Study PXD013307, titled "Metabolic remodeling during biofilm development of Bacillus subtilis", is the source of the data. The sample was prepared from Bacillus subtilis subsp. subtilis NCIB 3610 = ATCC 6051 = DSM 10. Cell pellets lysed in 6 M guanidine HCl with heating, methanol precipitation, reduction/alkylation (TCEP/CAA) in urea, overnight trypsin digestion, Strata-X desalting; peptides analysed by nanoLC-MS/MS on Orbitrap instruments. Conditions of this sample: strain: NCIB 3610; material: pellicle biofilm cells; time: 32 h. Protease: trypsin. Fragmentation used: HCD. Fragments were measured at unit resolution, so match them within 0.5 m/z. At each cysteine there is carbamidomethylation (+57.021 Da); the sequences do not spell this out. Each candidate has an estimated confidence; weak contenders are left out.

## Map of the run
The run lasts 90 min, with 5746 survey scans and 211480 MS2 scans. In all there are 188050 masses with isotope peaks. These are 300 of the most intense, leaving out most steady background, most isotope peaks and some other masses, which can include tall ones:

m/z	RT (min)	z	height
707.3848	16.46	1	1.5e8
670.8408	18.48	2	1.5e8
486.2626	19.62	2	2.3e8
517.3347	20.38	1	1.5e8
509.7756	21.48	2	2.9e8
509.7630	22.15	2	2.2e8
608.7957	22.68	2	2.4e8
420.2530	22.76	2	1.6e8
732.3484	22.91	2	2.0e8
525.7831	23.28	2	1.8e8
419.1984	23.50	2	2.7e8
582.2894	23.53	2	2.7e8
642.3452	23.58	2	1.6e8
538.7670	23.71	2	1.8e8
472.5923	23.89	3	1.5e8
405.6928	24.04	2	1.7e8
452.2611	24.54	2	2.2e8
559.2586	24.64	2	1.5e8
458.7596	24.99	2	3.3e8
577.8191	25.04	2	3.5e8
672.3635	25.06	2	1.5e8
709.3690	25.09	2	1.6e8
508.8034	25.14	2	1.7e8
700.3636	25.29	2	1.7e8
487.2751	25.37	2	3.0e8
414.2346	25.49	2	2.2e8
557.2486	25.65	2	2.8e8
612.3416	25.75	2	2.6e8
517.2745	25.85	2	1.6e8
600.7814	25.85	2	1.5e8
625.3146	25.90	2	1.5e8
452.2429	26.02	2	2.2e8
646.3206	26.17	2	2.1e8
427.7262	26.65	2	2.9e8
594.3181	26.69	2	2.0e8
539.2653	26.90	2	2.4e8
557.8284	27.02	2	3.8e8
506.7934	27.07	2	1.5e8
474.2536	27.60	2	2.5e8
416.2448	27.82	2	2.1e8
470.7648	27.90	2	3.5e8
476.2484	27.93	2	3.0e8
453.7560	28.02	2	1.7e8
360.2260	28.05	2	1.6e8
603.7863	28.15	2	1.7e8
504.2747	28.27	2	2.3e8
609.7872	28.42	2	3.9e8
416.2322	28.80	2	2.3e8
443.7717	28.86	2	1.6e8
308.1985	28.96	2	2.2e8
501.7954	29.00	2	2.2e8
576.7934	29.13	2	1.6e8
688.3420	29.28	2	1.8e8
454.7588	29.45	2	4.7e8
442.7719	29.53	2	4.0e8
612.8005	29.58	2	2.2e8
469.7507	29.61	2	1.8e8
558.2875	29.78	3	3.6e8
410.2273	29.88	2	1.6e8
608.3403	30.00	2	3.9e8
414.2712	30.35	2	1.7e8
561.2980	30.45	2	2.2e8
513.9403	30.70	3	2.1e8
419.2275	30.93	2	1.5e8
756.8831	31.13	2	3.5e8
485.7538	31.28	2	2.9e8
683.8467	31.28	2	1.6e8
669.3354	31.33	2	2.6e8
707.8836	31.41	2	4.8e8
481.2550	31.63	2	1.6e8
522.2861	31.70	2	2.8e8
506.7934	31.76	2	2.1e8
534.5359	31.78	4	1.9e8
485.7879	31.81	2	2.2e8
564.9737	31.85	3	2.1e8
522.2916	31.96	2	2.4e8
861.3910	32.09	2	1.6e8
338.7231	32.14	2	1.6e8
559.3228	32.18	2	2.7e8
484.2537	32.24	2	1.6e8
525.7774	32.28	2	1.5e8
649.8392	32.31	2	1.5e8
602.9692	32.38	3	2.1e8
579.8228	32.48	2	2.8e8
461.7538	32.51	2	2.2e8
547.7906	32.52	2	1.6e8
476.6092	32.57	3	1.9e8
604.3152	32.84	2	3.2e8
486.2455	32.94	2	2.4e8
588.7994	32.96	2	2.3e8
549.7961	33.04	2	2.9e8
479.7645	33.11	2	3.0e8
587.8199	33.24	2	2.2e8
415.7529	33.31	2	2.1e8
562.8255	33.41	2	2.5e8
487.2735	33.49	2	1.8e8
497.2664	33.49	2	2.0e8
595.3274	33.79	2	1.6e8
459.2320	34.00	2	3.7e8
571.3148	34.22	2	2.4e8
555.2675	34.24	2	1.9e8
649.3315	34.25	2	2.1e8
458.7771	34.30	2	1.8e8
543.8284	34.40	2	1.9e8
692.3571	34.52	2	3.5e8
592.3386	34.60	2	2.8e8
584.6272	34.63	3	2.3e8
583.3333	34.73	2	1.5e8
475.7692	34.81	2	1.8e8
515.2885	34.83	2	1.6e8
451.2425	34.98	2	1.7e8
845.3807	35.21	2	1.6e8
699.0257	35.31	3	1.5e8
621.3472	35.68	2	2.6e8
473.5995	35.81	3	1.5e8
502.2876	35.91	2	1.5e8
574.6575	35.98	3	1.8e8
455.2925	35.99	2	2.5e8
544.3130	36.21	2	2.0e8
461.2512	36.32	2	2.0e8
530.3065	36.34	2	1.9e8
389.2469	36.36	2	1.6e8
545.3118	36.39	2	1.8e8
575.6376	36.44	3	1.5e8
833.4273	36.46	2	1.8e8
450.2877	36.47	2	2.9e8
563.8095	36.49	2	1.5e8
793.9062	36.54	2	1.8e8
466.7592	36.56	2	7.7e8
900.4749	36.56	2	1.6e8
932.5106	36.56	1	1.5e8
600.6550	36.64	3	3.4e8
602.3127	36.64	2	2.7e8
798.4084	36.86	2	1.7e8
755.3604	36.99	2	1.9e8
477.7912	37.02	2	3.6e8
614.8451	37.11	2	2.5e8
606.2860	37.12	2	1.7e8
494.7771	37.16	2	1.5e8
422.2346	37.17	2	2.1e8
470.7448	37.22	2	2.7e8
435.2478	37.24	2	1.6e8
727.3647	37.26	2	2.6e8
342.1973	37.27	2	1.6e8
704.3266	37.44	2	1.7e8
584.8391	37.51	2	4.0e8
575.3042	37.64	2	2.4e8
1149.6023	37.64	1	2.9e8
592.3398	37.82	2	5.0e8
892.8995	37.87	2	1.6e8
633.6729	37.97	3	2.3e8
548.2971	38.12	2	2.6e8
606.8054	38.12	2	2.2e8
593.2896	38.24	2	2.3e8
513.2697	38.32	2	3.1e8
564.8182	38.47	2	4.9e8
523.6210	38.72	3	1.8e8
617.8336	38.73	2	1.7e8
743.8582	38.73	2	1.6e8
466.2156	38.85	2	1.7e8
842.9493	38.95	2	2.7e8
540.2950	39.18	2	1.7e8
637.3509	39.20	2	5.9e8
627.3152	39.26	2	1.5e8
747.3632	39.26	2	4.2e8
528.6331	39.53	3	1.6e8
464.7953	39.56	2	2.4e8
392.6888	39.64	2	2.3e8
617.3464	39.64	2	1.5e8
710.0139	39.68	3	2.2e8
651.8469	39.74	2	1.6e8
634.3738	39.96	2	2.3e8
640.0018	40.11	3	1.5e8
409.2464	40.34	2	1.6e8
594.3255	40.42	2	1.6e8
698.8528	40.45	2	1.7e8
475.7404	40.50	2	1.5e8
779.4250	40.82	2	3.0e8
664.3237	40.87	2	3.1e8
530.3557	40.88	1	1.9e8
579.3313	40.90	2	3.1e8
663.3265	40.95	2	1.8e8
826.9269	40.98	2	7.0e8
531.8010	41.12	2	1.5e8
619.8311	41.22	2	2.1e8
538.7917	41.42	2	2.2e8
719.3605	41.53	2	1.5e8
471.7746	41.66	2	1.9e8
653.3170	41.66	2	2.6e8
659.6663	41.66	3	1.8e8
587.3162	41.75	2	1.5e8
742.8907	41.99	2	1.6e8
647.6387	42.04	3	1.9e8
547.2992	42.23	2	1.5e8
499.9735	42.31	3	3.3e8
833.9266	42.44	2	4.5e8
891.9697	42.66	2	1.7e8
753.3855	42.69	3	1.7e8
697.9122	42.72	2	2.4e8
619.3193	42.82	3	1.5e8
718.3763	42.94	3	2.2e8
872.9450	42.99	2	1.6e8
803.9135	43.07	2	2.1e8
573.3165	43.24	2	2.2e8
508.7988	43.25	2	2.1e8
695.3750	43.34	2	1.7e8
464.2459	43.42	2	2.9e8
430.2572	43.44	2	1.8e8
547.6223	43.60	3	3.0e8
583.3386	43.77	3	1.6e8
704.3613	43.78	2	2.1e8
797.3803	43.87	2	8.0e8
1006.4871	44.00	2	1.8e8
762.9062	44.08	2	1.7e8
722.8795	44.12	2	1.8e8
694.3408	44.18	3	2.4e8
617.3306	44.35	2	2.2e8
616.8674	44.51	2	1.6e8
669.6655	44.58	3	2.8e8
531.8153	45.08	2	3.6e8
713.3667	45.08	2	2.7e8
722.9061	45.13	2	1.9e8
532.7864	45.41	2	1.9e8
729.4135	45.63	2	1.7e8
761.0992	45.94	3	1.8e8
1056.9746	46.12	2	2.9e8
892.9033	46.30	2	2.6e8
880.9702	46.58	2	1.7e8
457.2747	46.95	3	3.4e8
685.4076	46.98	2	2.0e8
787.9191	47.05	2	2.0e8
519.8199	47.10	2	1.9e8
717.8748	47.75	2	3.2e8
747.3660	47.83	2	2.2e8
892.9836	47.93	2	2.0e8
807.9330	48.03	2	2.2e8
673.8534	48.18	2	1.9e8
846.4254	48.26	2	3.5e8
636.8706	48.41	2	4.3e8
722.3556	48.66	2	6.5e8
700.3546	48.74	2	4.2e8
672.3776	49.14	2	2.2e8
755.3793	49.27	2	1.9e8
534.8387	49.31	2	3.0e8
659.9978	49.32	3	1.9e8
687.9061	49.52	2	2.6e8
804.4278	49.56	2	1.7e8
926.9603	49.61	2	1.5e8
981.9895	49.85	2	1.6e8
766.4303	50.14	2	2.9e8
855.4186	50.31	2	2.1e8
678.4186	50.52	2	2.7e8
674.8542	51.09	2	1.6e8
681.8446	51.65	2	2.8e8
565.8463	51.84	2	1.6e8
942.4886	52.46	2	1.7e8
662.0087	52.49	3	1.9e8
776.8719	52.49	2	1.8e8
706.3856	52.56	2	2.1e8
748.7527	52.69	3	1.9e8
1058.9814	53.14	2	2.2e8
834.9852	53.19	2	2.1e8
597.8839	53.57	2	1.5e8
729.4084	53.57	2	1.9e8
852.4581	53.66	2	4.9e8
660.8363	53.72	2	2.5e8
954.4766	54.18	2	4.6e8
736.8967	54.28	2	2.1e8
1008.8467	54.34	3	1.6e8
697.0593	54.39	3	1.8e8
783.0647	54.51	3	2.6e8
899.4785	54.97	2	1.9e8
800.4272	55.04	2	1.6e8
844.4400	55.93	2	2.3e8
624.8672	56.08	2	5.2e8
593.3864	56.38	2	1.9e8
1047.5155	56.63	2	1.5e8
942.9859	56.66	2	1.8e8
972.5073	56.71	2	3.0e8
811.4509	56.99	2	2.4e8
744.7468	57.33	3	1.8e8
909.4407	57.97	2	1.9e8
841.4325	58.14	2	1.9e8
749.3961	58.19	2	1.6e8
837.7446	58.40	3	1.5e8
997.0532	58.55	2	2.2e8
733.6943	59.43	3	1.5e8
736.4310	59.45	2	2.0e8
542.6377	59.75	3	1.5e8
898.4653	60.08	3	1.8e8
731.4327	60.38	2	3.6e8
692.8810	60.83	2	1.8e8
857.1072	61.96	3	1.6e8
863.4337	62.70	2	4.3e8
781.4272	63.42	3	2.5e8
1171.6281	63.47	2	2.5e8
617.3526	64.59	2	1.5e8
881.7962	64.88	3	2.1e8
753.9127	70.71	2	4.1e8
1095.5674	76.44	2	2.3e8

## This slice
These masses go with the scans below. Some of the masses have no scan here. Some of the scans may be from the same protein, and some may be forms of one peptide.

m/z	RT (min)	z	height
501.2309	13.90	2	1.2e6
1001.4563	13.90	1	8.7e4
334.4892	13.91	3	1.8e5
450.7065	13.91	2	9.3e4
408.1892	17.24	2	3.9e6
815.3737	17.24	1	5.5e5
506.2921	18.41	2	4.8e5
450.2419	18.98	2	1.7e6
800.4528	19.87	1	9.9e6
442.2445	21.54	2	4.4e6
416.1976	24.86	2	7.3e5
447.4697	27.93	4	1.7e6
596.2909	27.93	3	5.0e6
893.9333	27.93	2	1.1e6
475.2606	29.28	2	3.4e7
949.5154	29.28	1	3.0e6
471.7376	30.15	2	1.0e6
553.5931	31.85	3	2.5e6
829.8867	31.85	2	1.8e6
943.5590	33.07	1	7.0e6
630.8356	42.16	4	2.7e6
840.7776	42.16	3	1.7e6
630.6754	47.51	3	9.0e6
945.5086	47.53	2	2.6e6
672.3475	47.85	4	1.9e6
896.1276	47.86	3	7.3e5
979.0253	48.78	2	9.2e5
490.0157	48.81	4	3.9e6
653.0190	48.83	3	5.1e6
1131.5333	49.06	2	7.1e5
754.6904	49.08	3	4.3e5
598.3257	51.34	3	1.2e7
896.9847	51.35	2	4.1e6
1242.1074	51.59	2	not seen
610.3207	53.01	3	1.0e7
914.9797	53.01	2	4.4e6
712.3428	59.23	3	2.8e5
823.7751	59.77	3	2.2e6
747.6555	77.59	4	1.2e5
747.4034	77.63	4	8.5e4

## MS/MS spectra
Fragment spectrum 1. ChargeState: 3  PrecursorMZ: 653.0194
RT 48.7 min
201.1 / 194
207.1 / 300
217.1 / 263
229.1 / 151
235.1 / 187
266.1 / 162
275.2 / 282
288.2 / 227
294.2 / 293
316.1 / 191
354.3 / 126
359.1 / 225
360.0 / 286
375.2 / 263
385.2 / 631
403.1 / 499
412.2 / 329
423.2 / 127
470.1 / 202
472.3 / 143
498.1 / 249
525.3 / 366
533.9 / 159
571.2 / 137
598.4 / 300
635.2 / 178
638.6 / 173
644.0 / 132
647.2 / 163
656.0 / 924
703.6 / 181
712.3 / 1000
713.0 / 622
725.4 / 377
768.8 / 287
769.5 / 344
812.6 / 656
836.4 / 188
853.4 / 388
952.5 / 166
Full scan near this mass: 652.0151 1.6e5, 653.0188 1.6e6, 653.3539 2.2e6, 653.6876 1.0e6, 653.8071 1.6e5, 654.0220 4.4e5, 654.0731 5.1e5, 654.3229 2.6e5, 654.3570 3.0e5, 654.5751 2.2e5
Annotated peaks: 275.2 y2; 316.1 b3-18; 403.1 b4-18; 412.2 y3; 525.3 y4; 533.9 y9^2; 598.4 y10^2; 656.0 y11^2; 712.3 y12^2; 725.4 y6; 768.8 y13^2; 812.6 y14^2; 853.4 y7; 952.5 y8
Sequence: EGFSLLDENVQSILHKK (firm)
Protein: Probable nicotinate-nucleotide pyrophosphorylase [carboxylating] (nadC, P39666)

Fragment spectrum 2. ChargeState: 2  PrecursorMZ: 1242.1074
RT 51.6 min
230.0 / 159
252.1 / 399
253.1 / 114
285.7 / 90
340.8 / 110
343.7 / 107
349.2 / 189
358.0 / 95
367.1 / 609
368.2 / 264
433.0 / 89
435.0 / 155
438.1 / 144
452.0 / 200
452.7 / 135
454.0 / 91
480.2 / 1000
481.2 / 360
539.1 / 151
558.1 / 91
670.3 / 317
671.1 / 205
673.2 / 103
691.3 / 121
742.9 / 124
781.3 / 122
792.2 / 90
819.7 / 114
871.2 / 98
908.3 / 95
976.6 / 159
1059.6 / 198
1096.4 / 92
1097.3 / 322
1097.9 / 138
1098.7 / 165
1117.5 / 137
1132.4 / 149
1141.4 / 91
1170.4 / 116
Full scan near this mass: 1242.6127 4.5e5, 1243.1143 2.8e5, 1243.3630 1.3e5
Annotated peaks: 252.1 b2; 349.2 b3-18; 367.1 b3; 438.1 y4; 480.2 b4; 481.2 b4 iso1; 539.1 y5; 670.3 y6; 691.3 y12^2; 742.9 b13^2; 1096.4 y10
Sequence: HNDLPIEGVQFHPESIMTSFGK (good)
Protein: Aminodeoxychorismate/anthranilate synthase component 2 (pabA, P28819)

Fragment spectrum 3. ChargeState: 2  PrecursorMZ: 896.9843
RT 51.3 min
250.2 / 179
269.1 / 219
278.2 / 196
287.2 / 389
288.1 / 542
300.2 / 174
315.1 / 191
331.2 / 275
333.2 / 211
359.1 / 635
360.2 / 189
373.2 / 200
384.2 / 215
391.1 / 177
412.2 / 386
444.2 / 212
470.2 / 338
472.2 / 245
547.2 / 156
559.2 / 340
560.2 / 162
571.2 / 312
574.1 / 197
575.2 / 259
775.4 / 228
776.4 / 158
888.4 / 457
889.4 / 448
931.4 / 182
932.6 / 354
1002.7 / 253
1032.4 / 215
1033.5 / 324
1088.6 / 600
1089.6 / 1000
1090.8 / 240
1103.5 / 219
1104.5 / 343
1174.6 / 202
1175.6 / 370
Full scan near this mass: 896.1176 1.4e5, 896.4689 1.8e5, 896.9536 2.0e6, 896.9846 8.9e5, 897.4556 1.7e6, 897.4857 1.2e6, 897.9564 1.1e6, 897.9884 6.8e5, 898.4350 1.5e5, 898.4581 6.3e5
Annotated peaks: 287.2 a4; 315.1 b4; 333.2 y3; 412.2 b5-17; 470.2 y4; 571.2 y5; 574.1 b6-18; 575.2 b6-17; 775.4 b8-17; 888.4 y8; 1088.6 y10
Sequence: GTGVNYISLGFLTHSVK (good)
Protein: Probable nicotinate-nucleotide pyrophosphorylase [carboxylating] (nadC, P39666)

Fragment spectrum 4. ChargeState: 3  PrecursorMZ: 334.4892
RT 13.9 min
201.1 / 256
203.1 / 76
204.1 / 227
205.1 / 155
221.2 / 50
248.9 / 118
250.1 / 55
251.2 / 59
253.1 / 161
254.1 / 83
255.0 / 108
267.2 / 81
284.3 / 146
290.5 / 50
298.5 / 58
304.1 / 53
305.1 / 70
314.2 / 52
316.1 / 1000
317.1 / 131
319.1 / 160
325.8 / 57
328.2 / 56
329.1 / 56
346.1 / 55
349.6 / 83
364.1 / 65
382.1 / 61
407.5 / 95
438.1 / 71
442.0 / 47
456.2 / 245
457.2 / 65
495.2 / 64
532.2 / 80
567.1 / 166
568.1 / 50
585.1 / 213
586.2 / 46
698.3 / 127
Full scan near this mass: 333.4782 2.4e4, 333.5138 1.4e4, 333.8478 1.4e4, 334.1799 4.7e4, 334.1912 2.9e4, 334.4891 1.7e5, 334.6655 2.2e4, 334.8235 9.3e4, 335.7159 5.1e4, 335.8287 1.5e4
Annotated peaks: 204.1 y2; 284.3 y5-18^2; 304.1 b3; 319.1 y3; 349.6 y6^2; 407.5 y7^2; 456.2 y4; 457.2 y4 iso1; 698.3 y6
Sequence: TSDIEHDGK (firm)
Protein: Aminodeoxychorismate/anthranilate synthase component 2 (pabA, P28819)

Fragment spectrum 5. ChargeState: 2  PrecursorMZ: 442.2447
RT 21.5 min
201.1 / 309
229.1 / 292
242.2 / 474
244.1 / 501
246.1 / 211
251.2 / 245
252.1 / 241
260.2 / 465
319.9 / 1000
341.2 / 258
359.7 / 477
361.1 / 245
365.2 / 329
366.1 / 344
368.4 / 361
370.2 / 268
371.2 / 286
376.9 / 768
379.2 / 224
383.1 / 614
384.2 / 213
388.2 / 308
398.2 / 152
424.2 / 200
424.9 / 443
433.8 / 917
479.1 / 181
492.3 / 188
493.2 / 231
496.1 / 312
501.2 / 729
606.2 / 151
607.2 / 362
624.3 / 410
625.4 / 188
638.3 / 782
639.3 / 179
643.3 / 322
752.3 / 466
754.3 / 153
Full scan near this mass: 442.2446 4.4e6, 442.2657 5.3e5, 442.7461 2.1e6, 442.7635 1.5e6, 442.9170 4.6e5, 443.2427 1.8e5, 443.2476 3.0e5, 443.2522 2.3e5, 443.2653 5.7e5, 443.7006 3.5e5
Annotated peaks: 229.1 b2-17; 242.2 y2-18; 246.1 b2; 251.2 y4^2; 260.2 y2; 319.9 y5^2; 370.2 y3-18; 371.2 y3-17; 376.9 y6^2; 383.1 b3; 384.2 b3 iso1; 388.2 y3; 479.1 b4-17; 496.1 b4; 501.2 y4; 606.2 b5-18; 624.3 b5; 625.4 b5 iso1; 638.3 y5; 639.3 y5 iso1; 752.3 y6
Sequence: MNHLQLK (firm)
Protein: Probable nicotinate-nucleotide pyrophosphorylase [carboxylating] (nadC, P39666)

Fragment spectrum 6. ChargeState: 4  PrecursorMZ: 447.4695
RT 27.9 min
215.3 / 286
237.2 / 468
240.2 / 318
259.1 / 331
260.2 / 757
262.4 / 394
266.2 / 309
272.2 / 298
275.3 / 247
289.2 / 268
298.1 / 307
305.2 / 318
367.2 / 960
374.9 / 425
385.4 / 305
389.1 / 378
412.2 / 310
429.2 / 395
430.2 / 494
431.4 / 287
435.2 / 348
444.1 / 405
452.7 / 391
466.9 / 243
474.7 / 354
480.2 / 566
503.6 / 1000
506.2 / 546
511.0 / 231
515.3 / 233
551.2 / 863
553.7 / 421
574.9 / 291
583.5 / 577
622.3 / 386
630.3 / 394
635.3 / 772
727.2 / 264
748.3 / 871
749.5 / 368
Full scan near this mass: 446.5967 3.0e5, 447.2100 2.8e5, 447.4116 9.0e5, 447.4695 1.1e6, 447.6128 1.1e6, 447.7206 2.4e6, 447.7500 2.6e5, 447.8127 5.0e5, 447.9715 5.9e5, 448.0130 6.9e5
Annotated peaks: 275.3 y2; 367.2 b3; 435.2 y3; 474.7 y8^2; 480.2 b4; 503.6 y9^2; 506.2 y4; 551.2 b5; 583.5 y10^2; 622.3 b6; 635.3 y5; 748.3 y6; 749.5 y6 iso1
Sequence: DNHIAACGSILEACKK (firm)
Protein: Probable nicotinate-nucleotide pyrophosphorylase [carboxylating] (nadC, P39666)

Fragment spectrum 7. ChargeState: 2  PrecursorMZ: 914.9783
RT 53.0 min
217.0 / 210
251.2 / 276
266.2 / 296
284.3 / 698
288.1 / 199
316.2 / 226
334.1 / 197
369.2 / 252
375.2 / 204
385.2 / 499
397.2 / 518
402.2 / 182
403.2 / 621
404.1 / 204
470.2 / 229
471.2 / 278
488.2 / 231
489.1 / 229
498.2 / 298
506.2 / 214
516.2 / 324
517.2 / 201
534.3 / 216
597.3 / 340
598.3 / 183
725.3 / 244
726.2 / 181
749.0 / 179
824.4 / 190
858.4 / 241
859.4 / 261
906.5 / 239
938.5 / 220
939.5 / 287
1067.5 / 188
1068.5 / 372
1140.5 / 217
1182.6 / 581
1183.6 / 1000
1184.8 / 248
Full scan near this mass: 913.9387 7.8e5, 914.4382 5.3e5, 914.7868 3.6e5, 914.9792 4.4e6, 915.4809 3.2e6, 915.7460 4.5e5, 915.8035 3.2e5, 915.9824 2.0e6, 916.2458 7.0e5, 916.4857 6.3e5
Compared with scan 1, the neutral mass is about 128.09 Da lighter. Shifted by that mass: scan 1's y3 to 284.3 (y2 here), y4 to 397.2 (y3 here), y6 to 597.3 (y5 here), y7 to 725.3 (y6 here), y8 to 824.4 (y7 here).
Annotated peaks: 266.2 y2-18; 284.3 y2; 316.2 b3-18; 334.1 b3; 397.2 y3; 403.2 b4-18; 404.1 b4-18 iso1; 506.2 a5; 516.2 b5-18; 534.3 b5 or y9^2; 597.3 y5; 725.3 y6; 824.4 y7; 938.5 y8; 1067.5 y9; 1182.6 y10
Sequence: EGFSLLDENVQSILHK (firm)
Protein: Probable nicotinate-nucleotide pyrophosphorylase [carboxylating] (nadC, P39666)

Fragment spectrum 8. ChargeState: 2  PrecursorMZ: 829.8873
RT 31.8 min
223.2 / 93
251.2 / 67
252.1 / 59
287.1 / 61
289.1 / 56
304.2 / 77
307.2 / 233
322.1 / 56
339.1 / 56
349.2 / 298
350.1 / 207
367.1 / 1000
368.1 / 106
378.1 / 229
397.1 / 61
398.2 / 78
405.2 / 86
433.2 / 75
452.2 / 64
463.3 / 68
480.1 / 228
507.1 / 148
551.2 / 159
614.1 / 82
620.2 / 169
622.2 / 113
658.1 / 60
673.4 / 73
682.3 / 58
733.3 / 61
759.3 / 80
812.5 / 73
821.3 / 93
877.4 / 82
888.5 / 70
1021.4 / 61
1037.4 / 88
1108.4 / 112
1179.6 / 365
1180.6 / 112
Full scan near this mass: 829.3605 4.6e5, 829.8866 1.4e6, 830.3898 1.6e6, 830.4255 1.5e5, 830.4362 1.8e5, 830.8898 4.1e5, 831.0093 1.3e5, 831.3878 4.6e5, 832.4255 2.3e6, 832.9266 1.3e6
Compared with scan 6, the neutral mass is about 128.09 Da lighter. Shared peaks include that scan's b3, b4, b5 and b6. Moved by the same mass: scan 6's y3 to 307.2 (y2 here), y4 to 378.1 (y3 here), y5 to 507.1 (y4 here), y6 to 620.2 (y5 here).
Annotated peaks: 289.1 y2-18; 307.2 y2; 339.1 a3; 349.2 b3-18; 367.1 b3; 368.1 b3 iso1; 378.1 y3; 452.2 a4; 480.1 b4; 507.1 y4; 551.2 b5; 620.2 y5; 622.2 b6; 733.3 y6; 877.4 y8; 1021.4 b10-18; 1037.4 y9; 1108.4 y10; 1179.6 y11; 1180.6 y11 iso1
Sequence: DNHIAACGSILEACK (firm)
Protein: Probable nicotinate-nucleotide pyrophosphorylase [carboxylating] (nadC, P39666)

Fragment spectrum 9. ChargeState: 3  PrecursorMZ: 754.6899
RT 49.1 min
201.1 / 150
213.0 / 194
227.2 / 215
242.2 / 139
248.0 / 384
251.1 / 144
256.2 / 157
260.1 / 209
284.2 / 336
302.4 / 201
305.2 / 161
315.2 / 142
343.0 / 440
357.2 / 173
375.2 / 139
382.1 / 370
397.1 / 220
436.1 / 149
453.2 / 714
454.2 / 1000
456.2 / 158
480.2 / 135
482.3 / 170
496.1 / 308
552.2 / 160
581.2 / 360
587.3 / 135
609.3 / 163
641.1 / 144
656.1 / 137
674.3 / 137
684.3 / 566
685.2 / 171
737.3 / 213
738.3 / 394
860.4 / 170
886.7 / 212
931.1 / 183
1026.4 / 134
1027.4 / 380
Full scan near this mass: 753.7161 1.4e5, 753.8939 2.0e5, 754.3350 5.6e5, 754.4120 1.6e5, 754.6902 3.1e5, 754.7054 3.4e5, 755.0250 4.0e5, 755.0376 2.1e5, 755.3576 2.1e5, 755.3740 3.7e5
Annotated peaks: 201.1 b2; 256.2 y2-18; 343.0 y6^2; 357.2 y3-18 or a4; 375.2 y3; 456.2 b5 or b10^2; 587.3 y5; 684.3 y6; 685.2 y6 iso1; 886.7 b17^2
Sequence: EAIAAGADVIMFDNCPPDTVR (good)
Protein: Probable nicotinate-nucleotide pyrophosphorylase [carboxylating] (nadC, P39666)

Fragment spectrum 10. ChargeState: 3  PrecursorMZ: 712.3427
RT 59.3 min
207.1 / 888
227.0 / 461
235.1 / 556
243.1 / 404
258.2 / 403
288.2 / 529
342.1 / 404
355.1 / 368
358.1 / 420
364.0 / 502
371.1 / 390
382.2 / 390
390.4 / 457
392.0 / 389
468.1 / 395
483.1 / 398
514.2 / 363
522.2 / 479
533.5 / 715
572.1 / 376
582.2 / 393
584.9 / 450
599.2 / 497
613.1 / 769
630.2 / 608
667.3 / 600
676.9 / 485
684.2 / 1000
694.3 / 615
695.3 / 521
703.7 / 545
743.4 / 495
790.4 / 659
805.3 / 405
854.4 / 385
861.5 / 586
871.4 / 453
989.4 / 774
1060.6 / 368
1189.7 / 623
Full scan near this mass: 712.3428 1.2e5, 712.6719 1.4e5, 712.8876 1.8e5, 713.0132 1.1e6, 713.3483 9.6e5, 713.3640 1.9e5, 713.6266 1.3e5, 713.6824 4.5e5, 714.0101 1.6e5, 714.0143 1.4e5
Annotated peaks: none made
Sequence: no reliable match

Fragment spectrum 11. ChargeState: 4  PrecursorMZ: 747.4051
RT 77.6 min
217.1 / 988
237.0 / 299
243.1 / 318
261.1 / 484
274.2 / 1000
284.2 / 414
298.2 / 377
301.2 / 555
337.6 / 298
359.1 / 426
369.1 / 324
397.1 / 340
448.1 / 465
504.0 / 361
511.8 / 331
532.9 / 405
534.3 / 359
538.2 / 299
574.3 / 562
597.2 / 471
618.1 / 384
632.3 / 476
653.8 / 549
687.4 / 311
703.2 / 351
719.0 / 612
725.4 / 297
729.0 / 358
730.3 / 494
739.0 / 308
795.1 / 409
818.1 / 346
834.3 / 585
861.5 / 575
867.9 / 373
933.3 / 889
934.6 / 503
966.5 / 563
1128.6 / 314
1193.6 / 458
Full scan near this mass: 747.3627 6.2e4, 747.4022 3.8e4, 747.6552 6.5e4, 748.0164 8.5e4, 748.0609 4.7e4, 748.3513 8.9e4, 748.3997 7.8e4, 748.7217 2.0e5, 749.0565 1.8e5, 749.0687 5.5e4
Against scan 7, the neutral mass is about 1157.65 Da heavier. Recurring here: that scan's y2, y3, y5 and y6.
Annotated peaks: 217.1 b2; 274.2 b3; 284.2 y2; 397.1 y3; 534.3 b5; 597.2 y5; 725.4 y6; 795.1 y22^3
Sequence: SEGIFAGAAIIKEGFSLLDENVQSILHK (good)
Protein: Probable nicotinate-nucleotide pyrophosphorylase [carboxylating] (nadC, P39666)

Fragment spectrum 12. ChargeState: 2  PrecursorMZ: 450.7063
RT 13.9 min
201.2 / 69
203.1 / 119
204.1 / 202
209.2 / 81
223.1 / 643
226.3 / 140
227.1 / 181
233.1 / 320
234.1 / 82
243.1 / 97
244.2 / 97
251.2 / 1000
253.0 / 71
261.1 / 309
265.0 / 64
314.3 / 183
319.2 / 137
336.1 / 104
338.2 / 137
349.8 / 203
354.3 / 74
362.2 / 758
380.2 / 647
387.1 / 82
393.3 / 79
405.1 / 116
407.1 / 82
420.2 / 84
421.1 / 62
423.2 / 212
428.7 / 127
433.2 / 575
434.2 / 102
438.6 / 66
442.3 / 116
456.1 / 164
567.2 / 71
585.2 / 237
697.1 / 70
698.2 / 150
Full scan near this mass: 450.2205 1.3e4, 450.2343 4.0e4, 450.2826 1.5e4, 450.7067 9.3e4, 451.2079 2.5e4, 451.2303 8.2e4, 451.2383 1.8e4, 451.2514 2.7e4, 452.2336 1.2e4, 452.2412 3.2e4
Relative to scan 4, this peptide measures about 101.05 Da lighter. The two peak together, so the shorter may have broken off the longer in the ion source. Shared peaks include that scan's y2, y3, y4, y6, y6^2 and y7^2. Moved by the same mass: scan 4's b3 to 203.1 (b2 here).
Annotated peaks: 203.1 b2; 204.1 y2; 319.2 y3; 349.8 y6^2; 407.1 y7^2; 456.1 y4; 567.2 y5-18; 585.2 y5; 697.1 b6; 698.2 y6
Sequence: SDIEHDGK (good)
Protein: Aminodeoxychorismate/anthranilate synthase component 2 (pabA, P28819)

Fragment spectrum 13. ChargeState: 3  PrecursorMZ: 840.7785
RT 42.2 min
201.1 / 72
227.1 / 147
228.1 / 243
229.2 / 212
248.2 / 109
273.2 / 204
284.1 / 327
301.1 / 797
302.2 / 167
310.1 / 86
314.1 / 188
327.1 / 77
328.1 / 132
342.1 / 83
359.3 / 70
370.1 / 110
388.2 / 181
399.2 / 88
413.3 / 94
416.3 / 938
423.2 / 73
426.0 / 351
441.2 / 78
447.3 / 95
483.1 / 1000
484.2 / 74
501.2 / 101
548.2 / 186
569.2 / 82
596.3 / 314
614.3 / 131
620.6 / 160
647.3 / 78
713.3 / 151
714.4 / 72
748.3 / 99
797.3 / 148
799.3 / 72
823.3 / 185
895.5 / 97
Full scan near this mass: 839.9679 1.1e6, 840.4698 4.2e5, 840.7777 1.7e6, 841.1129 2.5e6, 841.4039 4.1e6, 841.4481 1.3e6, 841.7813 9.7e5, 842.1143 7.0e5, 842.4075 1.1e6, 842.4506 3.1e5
Annotated peaks: 248.2 y2; 273.2 a2; 301.1 b2; 359.3 y3-17; 370.1 b3-18; 388.2 b3; 447.3 y4; 483.1 b4-18; 484.2 b4-18 iso1; 501.2 b4; 548.2 y5; 596.3 b5-18; 614.3 b5; 620.6 y11^2; 647.3 y6; 713.3 b6; 714.4 b6 iso1; 748.3 y7; 895.5 y8
Sequence: YHSLIVKPETLPSCFTVTAQTK (firm)
Protein: Aminodeoxychorismate/anthranilate synthase component 2 (pabA, P28819)

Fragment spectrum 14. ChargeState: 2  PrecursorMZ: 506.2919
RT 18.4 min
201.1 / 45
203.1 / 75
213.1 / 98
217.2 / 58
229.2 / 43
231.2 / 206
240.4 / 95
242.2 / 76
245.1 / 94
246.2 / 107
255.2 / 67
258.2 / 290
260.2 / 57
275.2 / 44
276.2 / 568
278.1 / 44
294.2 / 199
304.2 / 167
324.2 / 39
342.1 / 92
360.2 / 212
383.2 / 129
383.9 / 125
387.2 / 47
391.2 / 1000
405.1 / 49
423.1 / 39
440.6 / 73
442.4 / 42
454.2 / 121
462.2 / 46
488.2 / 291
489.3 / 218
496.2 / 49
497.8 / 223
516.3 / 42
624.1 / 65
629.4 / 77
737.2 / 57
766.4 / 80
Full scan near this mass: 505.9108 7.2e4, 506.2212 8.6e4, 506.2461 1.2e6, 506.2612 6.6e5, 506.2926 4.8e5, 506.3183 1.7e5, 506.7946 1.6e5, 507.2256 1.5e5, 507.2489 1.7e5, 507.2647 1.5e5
Against scan 5, the neutral mass is about 128.09 Da heavier. The peaks in common include that scan's b2, b3, b4 and b5. Shifted by that mass: scan 5's y3 to 516.3 (y4 here), y4 to 629.4 (y5 here), y5 to 766.4 (y6 here).
Annotated peaks: 229.2 b2-17; 246.2 b2; 258.2 y2-17; 275.2 y2; 383.2 b3; 496.2 b4; 516.3 y4; 624.1 b5; 629.4 y5; 737.2 b6; 766.4 y6
Sequence: MNHLQLKK (firm)
Protein: Probable nicotinate-nucleotide pyrophosphorylase [carboxylating] (nadC, P39666)

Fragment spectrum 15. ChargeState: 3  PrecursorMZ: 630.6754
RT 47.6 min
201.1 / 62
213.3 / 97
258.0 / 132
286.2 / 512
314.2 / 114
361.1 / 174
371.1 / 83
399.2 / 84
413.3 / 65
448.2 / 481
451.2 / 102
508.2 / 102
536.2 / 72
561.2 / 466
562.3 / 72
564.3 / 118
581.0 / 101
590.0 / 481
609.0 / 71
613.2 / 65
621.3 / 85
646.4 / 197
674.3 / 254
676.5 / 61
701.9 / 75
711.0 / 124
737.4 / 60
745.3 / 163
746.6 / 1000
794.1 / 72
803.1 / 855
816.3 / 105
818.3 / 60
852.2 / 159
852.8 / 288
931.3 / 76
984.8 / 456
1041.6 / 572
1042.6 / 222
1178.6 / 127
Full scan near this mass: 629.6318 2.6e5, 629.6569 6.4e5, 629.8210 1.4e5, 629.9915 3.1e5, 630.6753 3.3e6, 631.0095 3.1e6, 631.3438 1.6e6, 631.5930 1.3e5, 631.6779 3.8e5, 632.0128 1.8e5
Annotated peaks: 258.0 a3; 286.2 b3; 361.1 y3; 371.1 a4; 399.2 b4; 448.2 y4; 561.2 y5; 562.3 y5 iso1; 564.3 b12-18^2; 590.0 y12^2; 609.0 b13^2; 646.4 y13^2; 674.3 y6; 701.9 y14-18^2; 711.0 y14^2; 737.4 y15-18^2; 745.3 y7; 746.6 y15^2; 803.1 y16^2; 816.3 y8; 852.8 y17^2; 984.8 y10; 1041.6 y11; 1042.6 y11 iso1; 1178.6 y12
Sequence: GEVIAELHGPAAALLSGER (firm)
Protein: Probable nicotinate-nucleotide pyrophosphorylase [carboxylating] (nadC, P39666)

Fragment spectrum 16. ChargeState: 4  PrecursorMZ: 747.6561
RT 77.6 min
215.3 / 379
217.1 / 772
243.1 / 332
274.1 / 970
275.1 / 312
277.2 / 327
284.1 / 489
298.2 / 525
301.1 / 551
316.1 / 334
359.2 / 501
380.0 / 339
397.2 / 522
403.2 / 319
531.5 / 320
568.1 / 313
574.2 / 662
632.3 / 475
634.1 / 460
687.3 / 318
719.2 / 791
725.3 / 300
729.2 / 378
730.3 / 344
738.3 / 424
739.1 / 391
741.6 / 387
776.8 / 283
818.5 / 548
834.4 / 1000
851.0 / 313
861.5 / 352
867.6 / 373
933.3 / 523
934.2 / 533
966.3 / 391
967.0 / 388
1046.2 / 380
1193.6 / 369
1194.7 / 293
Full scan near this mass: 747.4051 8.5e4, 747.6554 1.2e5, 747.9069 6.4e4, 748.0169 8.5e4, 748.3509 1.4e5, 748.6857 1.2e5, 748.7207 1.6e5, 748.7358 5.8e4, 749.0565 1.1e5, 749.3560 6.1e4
Annotated peaks: none made
Sequence: unassigned

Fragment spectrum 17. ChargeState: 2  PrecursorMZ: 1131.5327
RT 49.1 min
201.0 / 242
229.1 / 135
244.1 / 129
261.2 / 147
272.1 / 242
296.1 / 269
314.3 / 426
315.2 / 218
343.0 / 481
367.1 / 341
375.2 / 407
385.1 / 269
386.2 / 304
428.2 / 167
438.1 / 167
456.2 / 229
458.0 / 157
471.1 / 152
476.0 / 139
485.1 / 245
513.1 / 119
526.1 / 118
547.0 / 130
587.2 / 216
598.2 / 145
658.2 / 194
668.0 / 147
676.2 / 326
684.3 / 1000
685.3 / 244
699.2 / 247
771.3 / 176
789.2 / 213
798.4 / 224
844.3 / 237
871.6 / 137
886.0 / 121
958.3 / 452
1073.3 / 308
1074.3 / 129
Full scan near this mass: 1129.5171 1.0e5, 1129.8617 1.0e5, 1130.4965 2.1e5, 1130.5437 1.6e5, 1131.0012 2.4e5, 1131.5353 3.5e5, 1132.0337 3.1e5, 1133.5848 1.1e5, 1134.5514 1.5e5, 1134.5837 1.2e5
The same neutral mass as scan 9, at another charge and at about the same time. The peaks in common include scan 9's b2, y3, y5 and y6.
Annotated peaks: 201.0 b2; 296.1 b3-18; 314.3 b3; 367.1 b4-18; 375.2 y3; 385.1 b4; 428.2 a5; 438.1 b5-18; 456.2 b5; 485.1 a6; 513.1 b6; 587.2 y5; 676.2 y11^2; 684.3 y6; 685.3 y6 iso1; 699.2 b8; 798.4 b9; 844.3 y7; 958.3 y8; 1073.3 y9; 1074.3 y9 iso1
Sequence: EAIAAGADVIMFDNCPPDTVR (firm)
Protein: Probable nicotinate-nucleotide pyrophosphorylase [carboxylating] (nadC, P39666)

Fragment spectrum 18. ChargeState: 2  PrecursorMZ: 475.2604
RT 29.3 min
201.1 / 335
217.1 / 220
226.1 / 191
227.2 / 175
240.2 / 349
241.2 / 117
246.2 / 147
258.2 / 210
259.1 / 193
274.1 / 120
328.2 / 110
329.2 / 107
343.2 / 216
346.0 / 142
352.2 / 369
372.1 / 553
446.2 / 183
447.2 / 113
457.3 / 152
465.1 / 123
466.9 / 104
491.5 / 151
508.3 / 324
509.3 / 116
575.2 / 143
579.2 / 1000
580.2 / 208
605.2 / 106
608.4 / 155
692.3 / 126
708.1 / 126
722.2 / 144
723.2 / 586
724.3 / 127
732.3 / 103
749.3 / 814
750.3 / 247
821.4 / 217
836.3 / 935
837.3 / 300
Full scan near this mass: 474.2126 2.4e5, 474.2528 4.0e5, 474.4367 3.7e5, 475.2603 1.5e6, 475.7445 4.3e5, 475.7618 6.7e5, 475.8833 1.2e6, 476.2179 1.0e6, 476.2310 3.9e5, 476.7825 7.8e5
Annotated peaks: 201.1 b2; 240.2 b3-18; 258.2 b3; 508.3 y4; 509.3 y4 iso1; 579.2 y5; 580.2 y5 iso1; 692.3 y6; 732.3 y7-17; 749.3 y7; 750.3 y7 iso1; 836.3 y8; 837.3 y8 iso1
Sequence: LSGIATMTR (firm)
Protein: Probable nicotinate-nucleotide pyrophosphorylase [carboxylating] (nadC, P39666)

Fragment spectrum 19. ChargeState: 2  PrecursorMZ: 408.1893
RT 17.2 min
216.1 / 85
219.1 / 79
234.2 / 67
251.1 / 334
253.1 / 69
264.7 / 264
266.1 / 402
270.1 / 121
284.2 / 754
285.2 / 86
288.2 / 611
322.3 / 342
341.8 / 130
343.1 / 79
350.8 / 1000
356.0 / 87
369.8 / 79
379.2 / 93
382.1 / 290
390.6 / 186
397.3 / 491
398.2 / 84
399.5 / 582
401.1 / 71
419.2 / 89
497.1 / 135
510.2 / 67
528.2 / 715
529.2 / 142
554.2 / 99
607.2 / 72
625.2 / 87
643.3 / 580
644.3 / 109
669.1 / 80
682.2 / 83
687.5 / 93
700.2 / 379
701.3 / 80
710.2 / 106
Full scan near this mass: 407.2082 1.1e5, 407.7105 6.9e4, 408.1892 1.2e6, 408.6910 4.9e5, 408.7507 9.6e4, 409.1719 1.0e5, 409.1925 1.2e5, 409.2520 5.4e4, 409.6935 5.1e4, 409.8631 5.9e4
Annotated peaks: 264.7 y4^2; 266.1 y2-18; 270.1 b3-18; 284.2 y2; 288.2 b3; 322.3 y5^2; 350.8 y6^2; 379.2 y3-18; 397.3 y3; 398.2 y3 iso1; 399.5 p-18^2; 401.1 b4-18; 419.2 b4; 510.2 y4-18; 528.2 y4; 529.2 y4 iso1; 643.3 y5; 644.3 y5 iso1; 669.1 b6; 700.2 y6; 701.3 y6 iso1
Sequence: DGDMLHK (firm)
Protein: Probable nicotinate-nucleotide pyrophosphorylase [carboxylating] (nadC, P39666)

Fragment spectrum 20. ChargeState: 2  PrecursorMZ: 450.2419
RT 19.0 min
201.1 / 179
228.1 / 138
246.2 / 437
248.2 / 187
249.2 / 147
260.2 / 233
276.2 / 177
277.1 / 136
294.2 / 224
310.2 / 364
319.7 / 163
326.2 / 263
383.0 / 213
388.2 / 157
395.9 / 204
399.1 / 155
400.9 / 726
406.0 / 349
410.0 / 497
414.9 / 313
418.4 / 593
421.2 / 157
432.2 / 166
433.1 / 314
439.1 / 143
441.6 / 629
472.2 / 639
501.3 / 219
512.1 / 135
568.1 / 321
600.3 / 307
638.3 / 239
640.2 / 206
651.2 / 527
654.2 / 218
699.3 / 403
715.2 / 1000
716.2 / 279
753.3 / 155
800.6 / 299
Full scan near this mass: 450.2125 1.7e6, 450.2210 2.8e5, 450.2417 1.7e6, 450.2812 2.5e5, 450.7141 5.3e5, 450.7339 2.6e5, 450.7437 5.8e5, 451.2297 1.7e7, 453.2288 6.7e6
Compared with scan 5, the neutral mass is about 15.99 Da heavier. Recurring here: that scan's y2, y3, y4, y5 and y5^2. Moved by the same mass: that scan's b3 to 399.1, b4 to 512.1, b5 to 640.2.
Annotated peaks: 260.2 y2; 319.7 y5^2; 388.2 y3; 399.1 b3; 441.6 p-18^2; 501.3 y4; 512.1 b4; 638.3 y5; 640.2 b5; 753.3 b6
Sequence: M(+15.99)NHLQLK (firm)
Protein: Probable nicotinate-nucleotide pyrophosphorylase [carboxylating] (nadC, P39666)

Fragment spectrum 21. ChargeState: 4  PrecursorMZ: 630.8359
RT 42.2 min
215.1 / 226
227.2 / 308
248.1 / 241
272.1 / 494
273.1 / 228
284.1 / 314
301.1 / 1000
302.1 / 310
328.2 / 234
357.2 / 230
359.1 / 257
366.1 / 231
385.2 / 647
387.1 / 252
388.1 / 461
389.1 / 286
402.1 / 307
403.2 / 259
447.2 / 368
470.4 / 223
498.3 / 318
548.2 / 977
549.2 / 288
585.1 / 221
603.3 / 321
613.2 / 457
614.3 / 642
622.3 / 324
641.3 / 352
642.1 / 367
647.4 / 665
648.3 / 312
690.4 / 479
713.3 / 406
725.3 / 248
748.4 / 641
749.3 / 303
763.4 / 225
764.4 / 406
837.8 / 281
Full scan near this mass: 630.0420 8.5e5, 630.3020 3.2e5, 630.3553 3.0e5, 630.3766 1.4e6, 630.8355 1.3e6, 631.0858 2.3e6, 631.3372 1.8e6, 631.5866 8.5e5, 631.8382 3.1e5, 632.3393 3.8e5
The same neutral mass as scan 13, in a different charge state and at about the same time. The peaks in common include scan 13's b3, b5, b6, y2, y4, y5, y6 and y7.
Annotated peaks: 248.1 y2; 301.1 b2; 357.2 b6^2; 359.1 y3-17; 388.1 b3; 447.2 y4; 548.2 y5; 549.2 y5 iso1; 585.1 b10^2; 603.3 y16^3; 614.3 b5; 641.3 b11^2; 647.4 y6; 648.3 y6 iso1; 713.3 b6; 748.4 y7; 749.3 y7 iso1
Sequence: YHSLIVKPETLPSCFTVTAQTK (firm)
Protein: Aminodeoxychorismate/anthranilate synthase component 2 (pabA, P28819)

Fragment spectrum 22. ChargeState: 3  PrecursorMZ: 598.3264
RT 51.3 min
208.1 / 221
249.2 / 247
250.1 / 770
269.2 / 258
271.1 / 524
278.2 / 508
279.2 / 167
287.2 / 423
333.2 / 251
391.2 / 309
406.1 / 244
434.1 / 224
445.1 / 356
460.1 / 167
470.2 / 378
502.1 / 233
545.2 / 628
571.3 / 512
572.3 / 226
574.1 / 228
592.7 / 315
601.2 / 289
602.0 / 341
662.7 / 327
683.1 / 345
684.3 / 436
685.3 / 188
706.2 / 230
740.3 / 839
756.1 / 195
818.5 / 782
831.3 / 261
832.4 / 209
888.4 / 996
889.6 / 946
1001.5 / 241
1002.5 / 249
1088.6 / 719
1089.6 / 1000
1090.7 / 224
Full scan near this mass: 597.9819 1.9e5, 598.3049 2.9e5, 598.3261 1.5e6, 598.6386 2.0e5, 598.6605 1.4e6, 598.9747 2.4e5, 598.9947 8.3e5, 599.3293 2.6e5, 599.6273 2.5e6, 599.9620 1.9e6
The same neutral mass as scan 3, at another charge and at about the same time. The peaks in common include scan 3's y3, y4, y5, y8 and y10.
Annotated peaks: 333.2 y3; 445.1 y8^2; 470.2 y4; 545.2 y10^2; 571.3 y5; 572.3 y5 iso1; 574.1 b6-18; 601.2 y11^2; 662.7 b13^2; 683.1 y12^2; 684.3 y6; 685.3 y6 iso1; 740.3 y13^2; 831.3 y7; 888.4 y8; 1001.5 y9; 1088.6 y10
Sequence: GTGVNYISLGFLTHSVK (firm)
Protein: Probable nicotinate-nucleotide pyrophosphorylase [carboxylating] (nadC, P39666)

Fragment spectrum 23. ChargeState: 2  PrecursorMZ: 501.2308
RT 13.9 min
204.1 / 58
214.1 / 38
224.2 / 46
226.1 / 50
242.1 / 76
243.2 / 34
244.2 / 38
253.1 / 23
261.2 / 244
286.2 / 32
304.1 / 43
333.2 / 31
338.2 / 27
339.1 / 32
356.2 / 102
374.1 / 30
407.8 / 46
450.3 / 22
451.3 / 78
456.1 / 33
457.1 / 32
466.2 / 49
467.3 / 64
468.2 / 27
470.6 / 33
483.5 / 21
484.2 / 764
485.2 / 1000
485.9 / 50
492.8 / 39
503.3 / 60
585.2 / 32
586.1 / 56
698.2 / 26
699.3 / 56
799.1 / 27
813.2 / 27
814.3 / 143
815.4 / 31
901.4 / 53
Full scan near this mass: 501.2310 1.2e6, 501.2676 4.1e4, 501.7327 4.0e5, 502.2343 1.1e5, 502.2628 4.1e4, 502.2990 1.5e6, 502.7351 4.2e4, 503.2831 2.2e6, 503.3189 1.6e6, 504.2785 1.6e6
Same neutral mass as scan 4, at another charge and at about the same time. Shared peaks include that scan's b3, y2, y4 and y6.
Annotated peaks: 204.1 y2; 286.2 b3-18; 304.1 b3; 456.1 y4; 585.2 y5; 698.2 y6
Sequence: TSDIEHDGK (good)
Protein: Aminodeoxychorismate/anthranilate synthase component 2 (pabA, P28819)

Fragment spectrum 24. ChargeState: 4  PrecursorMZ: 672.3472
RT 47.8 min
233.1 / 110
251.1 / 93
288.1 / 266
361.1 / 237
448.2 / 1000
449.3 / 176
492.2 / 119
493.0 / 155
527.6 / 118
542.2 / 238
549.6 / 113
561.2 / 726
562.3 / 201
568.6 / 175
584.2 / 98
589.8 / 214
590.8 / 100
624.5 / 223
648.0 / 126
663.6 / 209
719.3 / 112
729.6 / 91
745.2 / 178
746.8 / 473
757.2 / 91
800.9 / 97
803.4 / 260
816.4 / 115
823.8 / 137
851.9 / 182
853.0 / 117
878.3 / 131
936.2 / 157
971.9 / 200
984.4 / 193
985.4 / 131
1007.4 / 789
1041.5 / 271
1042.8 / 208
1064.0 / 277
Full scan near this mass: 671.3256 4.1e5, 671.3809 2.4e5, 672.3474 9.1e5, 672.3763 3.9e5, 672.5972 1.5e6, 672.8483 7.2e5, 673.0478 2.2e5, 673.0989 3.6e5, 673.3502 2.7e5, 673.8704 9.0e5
Relative to scan 15, the neutral mass is about 796.36 Da heavier. The peaks in common include scan 15's y4, y5, y7, y8, y10, y11, y15^2 and y16^2. Shifted by that mass, divided by the ion's charge: scan 15's b13^2 to 1007.4 (b20^2 here).
Annotated peaks: 288.1 b3; 361.1 y3; 448.2 y4; 449.3 y4 iso1; 542.2 b10^2; 549.6 b15^3; 561.2 y5; 562.3 y5 iso1; 568.6 y17^3 or b16^3; 719.3 y21^3; 745.2 y7; 746.8 y15^2; 803.4 y16^2; 816.4 y8; 851.9 b16^2; 936.2 b18^2; 984.4 y10; 985.4 y10 iso1; 1007.4 b20^2; 1041.5 y11; 1064.0 b21^2
Sequence: DGDMLHKGEVIAELHGPAAALLSGER (firm)
Protein: Probable nicotinate-nucleotide pyrophosphorylase [carboxylating] (nadC, P39666)

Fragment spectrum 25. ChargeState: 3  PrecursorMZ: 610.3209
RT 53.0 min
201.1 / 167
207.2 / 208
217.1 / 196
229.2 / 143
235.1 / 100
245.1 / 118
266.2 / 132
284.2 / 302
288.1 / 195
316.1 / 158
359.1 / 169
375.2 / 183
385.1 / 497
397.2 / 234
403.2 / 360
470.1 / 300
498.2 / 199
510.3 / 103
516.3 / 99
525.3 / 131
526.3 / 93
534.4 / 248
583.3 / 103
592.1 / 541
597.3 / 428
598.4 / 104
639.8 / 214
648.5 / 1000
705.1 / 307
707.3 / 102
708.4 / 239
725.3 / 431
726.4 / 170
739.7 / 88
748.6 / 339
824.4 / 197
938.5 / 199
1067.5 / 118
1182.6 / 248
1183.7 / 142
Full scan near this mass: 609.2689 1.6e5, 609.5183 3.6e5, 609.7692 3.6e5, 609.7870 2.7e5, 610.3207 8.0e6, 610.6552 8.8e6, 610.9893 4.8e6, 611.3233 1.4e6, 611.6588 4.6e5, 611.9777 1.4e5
The same neutral mass as scan 7, at another charge and at about the same time. Recurring here: that scan's y2, y3, y5, y6, y7, y8, y9 and y10.
Annotated peaks: 266.2 y2-18; 284.2 y2; 316.1 b3-18; 397.2 y3; 403.2 b4-18; 470.1 y8^2; 510.3 y4; 525.3 y9-18^2; 534.4 y9^2; 592.1 y10^2; 597.3 y5; 598.4 y5 iso1; 639.8 y11-17^2 or y11-18^2; 648.5 y11^2; 705.1 y12^2; 725.3 y6; 726.4 y6 iso1; 748.6 y13^2; 824.4 y7; 938.5 y8; 1067.5 y9; 1182.6 y10; 1183.7 y10 iso1
Sequence: EGFSLLDENVQSILHK (firm)
Protein: Probable nicotinate-nucleotide pyrophosphorylase [carboxylating] (nadC, P39666)

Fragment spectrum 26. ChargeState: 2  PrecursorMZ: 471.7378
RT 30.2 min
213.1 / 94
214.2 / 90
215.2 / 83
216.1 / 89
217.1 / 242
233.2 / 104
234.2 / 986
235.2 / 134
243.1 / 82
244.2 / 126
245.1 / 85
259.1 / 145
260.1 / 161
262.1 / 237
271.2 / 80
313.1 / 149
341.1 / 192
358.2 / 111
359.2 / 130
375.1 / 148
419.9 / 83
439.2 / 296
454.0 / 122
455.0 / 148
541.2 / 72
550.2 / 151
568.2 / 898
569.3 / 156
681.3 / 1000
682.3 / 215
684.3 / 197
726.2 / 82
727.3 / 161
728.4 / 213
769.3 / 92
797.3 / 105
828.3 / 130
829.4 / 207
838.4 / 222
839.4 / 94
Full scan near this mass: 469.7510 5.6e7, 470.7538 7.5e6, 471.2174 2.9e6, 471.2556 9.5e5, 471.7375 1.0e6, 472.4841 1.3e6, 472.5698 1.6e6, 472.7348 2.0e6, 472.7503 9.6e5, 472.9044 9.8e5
Annotated peaks: 234.2 a2; 244.2 b2-18; 262.1 b2; 358.2 b3-17; 375.1 b3; 439.2 y3; 550.2 y4-18; 568.2 y4; 569.3 y4 iso1; 681.3 y5; 682.3 y5 iso1; 828.3 y6
Sequence: NFIETYR (firm)
Protein: Aminodeoxychorismate/anthranilate synthase component 2 (pabA, P28819)

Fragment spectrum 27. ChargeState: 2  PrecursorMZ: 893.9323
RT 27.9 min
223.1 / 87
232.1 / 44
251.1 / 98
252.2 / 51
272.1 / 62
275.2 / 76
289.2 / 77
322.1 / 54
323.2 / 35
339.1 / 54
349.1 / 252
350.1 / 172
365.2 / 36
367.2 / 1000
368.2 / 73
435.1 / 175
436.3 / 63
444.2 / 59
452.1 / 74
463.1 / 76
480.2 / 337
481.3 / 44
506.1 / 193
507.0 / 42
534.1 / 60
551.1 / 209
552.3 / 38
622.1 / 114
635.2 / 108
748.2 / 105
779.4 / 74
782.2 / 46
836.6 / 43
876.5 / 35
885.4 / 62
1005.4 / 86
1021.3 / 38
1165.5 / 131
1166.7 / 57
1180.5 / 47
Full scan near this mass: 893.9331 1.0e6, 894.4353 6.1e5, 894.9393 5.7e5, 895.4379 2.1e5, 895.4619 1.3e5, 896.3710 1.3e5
Same neutral mass as scan 6, at another charge and at about the same time. Shared peaks include that scan's b4, b5, b6, y2, y3, y4, y5 and y6.
Annotated peaks: 275.2 y2; 339.1 a3; 349.1 b3-18; 367.2 b3; 368.2 b3 iso1; 435.1 y3; 436.3 y3 iso1; 452.1 a4; 463.1 b4-17; 480.2 b4; 481.3 b4 iso1; 506.1 y4; 507.0 y4 iso1; 534.1 b5-17; 551.1 b5; 552.3 b5 iso1; 622.1 b6; 635.2 y5; 748.2 y6; 779.4 y14^2; 782.2 b7; 1005.4 y9; 1021.3 b10-18; 1165.5 y10; 1166.7 y10 iso1
Sequence: DNHIAACGSILEACKK (firm)
Protein: Probable nicotinate-nucleotide pyrophosphorylase [carboxylating] (nadC, P39666)

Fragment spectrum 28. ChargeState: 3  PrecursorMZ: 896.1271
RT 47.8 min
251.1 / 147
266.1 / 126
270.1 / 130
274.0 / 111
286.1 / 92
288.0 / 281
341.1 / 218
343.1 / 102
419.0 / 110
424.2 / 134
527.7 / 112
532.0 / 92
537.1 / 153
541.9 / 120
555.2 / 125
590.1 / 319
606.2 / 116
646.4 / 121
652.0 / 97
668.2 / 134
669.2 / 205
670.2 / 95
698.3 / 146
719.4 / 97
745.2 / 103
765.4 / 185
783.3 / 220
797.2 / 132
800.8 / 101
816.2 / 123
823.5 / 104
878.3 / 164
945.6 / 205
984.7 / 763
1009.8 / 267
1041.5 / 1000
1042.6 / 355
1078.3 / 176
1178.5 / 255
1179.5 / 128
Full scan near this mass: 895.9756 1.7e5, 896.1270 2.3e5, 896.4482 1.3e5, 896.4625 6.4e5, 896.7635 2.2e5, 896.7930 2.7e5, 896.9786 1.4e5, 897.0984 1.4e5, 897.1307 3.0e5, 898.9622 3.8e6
Same neutral mass as scan 24, at another charge and at about the same time. Recurring here: scan 24's b3, b10^2, y7, y8, y10 and y11.
Annotated peaks: 270.1 b3-18; 286.1 y2-18; 288.0 b3; 343.1 y3-18; 419.0 b4; 532.0 b5; 541.9 b10^2; 590.1 y12^2; 646.4 y13^2; 669.2 b6; 670.2 b6 iso1; 698.3 b13^2; 745.2 y7; 797.2 b7; 816.2 y8; 823.5 b15^2; 945.6 y19^2; 984.7 y10; 1009.8 y20^2; 1041.5 y11; 1042.6 y11 iso1; 1078.3 y21^2; 1178.5 y12; 1179.5 y12 iso1
Sequence: DGDMLHKGEVIAELHGPAAALLSGER (good)
Protein: Probable nicotinate-nucleotide pyrophosphorylase [carboxylating] (nadC, P39666)

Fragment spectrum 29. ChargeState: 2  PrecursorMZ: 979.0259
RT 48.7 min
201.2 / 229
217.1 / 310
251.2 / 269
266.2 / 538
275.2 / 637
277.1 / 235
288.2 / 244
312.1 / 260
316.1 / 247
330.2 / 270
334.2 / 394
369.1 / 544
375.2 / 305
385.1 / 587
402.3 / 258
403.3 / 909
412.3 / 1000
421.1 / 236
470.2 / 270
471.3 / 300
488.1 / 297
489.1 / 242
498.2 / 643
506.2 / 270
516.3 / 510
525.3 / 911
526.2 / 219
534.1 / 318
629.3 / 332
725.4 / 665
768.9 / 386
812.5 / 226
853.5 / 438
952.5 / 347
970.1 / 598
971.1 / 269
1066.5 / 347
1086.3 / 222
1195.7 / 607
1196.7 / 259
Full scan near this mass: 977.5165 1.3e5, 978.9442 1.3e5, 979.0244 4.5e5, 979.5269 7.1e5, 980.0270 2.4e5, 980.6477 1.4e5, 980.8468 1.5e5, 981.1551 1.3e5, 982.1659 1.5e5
The same neutral mass as scan 1, in a different charge state and at about the same time. Shared peaks include that scan's y2, y3, y4, y6, y7, y8, y13^2 and y14^2.
Annotated peaks: 275.2 y2; 316.1 b3-18; 334.2 b3; 412.3 y3; 421.1 b4; 506.2 a5; 516.3 b5-18; 525.3 y4; 526.2 y4 iso1; 534.1 b5 or y9^2; 629.3 b6-18; 725.4 y6; 768.9 y13^2; 812.5 y14^2; 853.5 y7; 952.5 y8; 970.1 p-18^2; 1066.5 y9; 1195.7 y10; 1196.7 y10 iso1
Sequence: EGFSLLDENVQSILHKK (firm)
Protein: Probable nicotinate-nucleotide pyrophosphorylase [carboxylating] (nadC, P39666)

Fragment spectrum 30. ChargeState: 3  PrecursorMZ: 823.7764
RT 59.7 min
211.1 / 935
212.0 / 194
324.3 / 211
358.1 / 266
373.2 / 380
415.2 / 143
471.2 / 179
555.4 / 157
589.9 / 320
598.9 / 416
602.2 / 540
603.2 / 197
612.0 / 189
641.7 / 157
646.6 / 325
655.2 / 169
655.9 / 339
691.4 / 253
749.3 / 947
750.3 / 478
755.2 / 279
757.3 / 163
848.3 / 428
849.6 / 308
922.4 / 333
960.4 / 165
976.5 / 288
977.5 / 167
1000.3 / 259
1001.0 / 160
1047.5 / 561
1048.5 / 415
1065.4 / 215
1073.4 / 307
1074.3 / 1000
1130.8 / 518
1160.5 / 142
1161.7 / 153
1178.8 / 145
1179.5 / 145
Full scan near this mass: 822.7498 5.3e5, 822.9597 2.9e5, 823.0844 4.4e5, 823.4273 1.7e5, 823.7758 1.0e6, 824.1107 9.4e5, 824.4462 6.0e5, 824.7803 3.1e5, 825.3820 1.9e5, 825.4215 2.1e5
Annotated peaks: 211.1 b2; 324.3 b3; 373.2 y3; 471.2 b4 or y4-17; 602.2 y6; 603.2 y6 iso1; 612.0 b11^2; 655.2 b12^2; 749.3 y7; 750.3 y7 iso1; 757.3 y14^2; 848.3 y8; 922.4 y17^2; 976.5 y9; 977.5 y9 iso1; 1000.3 y19^2; 1047.5 y10; 1048.5 y10 iso1; 1073.4 y20^2; 1160.5 y11; 1178.8 y22^2
Sequence: IPIFGVCLGHQSIAQVFGGDVVR (firm)
Protein: Aminodeoxychorismate/anthranilate synthase component 2 (pabA, P28819)

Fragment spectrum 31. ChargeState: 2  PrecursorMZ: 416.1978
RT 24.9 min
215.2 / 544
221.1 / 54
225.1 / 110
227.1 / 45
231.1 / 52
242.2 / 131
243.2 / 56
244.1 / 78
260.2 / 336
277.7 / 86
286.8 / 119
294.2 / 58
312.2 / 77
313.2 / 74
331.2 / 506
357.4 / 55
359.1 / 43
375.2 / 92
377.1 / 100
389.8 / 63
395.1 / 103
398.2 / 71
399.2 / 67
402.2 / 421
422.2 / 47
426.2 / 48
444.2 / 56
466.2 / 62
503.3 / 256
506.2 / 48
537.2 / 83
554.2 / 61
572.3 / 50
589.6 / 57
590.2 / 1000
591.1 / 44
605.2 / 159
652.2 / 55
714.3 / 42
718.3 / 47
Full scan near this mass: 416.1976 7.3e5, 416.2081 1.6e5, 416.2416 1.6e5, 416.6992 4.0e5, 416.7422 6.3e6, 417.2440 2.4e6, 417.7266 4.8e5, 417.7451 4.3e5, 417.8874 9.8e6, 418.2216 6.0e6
Annotated peaks: 225.1 b4-18; 294.2 y2-18; 312.2 y2; 426.2 y3; 503.3 b6-17; 572.3 y4-17
Sequence: AGGGYNHR (good)
Protein: Probable nicotinate-nucleotide pyrophosphorylase [carboxylating] (nadC, P39666)

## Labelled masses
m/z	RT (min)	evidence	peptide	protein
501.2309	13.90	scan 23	TSDIEHDGK	pabA
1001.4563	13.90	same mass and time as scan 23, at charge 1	TSDIEHDGK	pabA
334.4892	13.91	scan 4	TSDIEHDGK	pabA
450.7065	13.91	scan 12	SDIEHDGK	pabA
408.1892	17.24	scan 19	DGDMLHK	nadC
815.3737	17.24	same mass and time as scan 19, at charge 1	DGDMLHK	nadC
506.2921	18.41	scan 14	MNHLQLKK	nadC
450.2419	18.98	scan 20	M(+15.99)NHLQLK	nadC
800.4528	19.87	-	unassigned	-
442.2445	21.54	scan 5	MNHLQLK	nadC
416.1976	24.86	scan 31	AGGGYNHR	nadC
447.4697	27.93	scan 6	DNHIAACGSILEACKK	nadC
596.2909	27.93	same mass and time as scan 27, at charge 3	DNHIAACGSILEACKK	nadC
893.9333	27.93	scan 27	DNHIAACGSILEACKK	nadC
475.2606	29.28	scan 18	LSGIATMTR	nadC
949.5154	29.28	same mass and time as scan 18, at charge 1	LSGIATMTR	nadC
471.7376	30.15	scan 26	NFIETYR	pabA
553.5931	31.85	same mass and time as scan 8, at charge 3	DNHIAACGSILEACK	nadC
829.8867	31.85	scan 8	DNHIAACGSILEACK	nadC
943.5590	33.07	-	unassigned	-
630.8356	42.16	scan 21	YHSLIVKPETLPSCFTVTAQTK	pabA
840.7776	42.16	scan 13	YHSLIVKPETLPSCFTVTAQTK	pabA
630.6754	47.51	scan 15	GEVIAELHGPAAALLSGER	nadC
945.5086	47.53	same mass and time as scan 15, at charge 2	GEVIAELHGPAAALLSGER	nadC
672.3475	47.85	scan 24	DGDMLHKGEVIAELHGPAAALLSGER	nadC
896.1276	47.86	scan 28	DGDMLHKGEVIAELHGPAAALLSGER	nadC
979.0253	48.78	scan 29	EGFSLLDENVQSILHKK	nadC
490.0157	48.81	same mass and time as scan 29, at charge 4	EGFSLLDENVQSILHKK	nadC
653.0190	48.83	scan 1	EGFSLLDENVQSILHKK	nadC
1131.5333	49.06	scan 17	EAIAAGADVIMFDNCPPDTVR	nadC
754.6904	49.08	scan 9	EAIAAGADVIMFDNCPPDTVR	nadC
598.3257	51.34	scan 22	GTGVNYISLGFLTHSVK	nadC
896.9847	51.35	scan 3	GTGVNYISLGFLTHSVK	nadC
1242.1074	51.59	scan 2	HNDLPIEGVQFHPESIMTSFGK	pabA
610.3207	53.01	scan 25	EGFSLLDENVQSILHK	nadC
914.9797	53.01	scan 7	EGFSLLDENVQSILHK	nadC
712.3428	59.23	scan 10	unassigned	-
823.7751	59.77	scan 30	IPIFGVCLGHQSIAQVFGGDVVR	pabA
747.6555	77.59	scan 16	unassigned	-
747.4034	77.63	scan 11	SEGIFAGAAIIKEGFSLLDENVQSILHK	nadC

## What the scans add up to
- Scans 1, 3, 5, 6, 7, 8, 9, 11, 14, 15, 17, 18, 19, 20, 22, 24, 25, 27, 28, 29 and 31: 14 peptides of Probable nicotinate-nucleotide pyrophosphorylase [carboxylating] (nadC, P39666). These scans cover residues 1-8, 42-96, 105-113, 146-153, 164-179, 202-222 and 250-266 of its 289 residues.
- Scans 2, 4, 12, 13, 21, 23, 26 and 30: 6 peptides of Aminodeoxychorismate/anthranilate synthase component 2 (pabA, P28819). These scans cover residues 73-95, 104-112, 127-148, 157-178 and 183-189 of its 194 residues.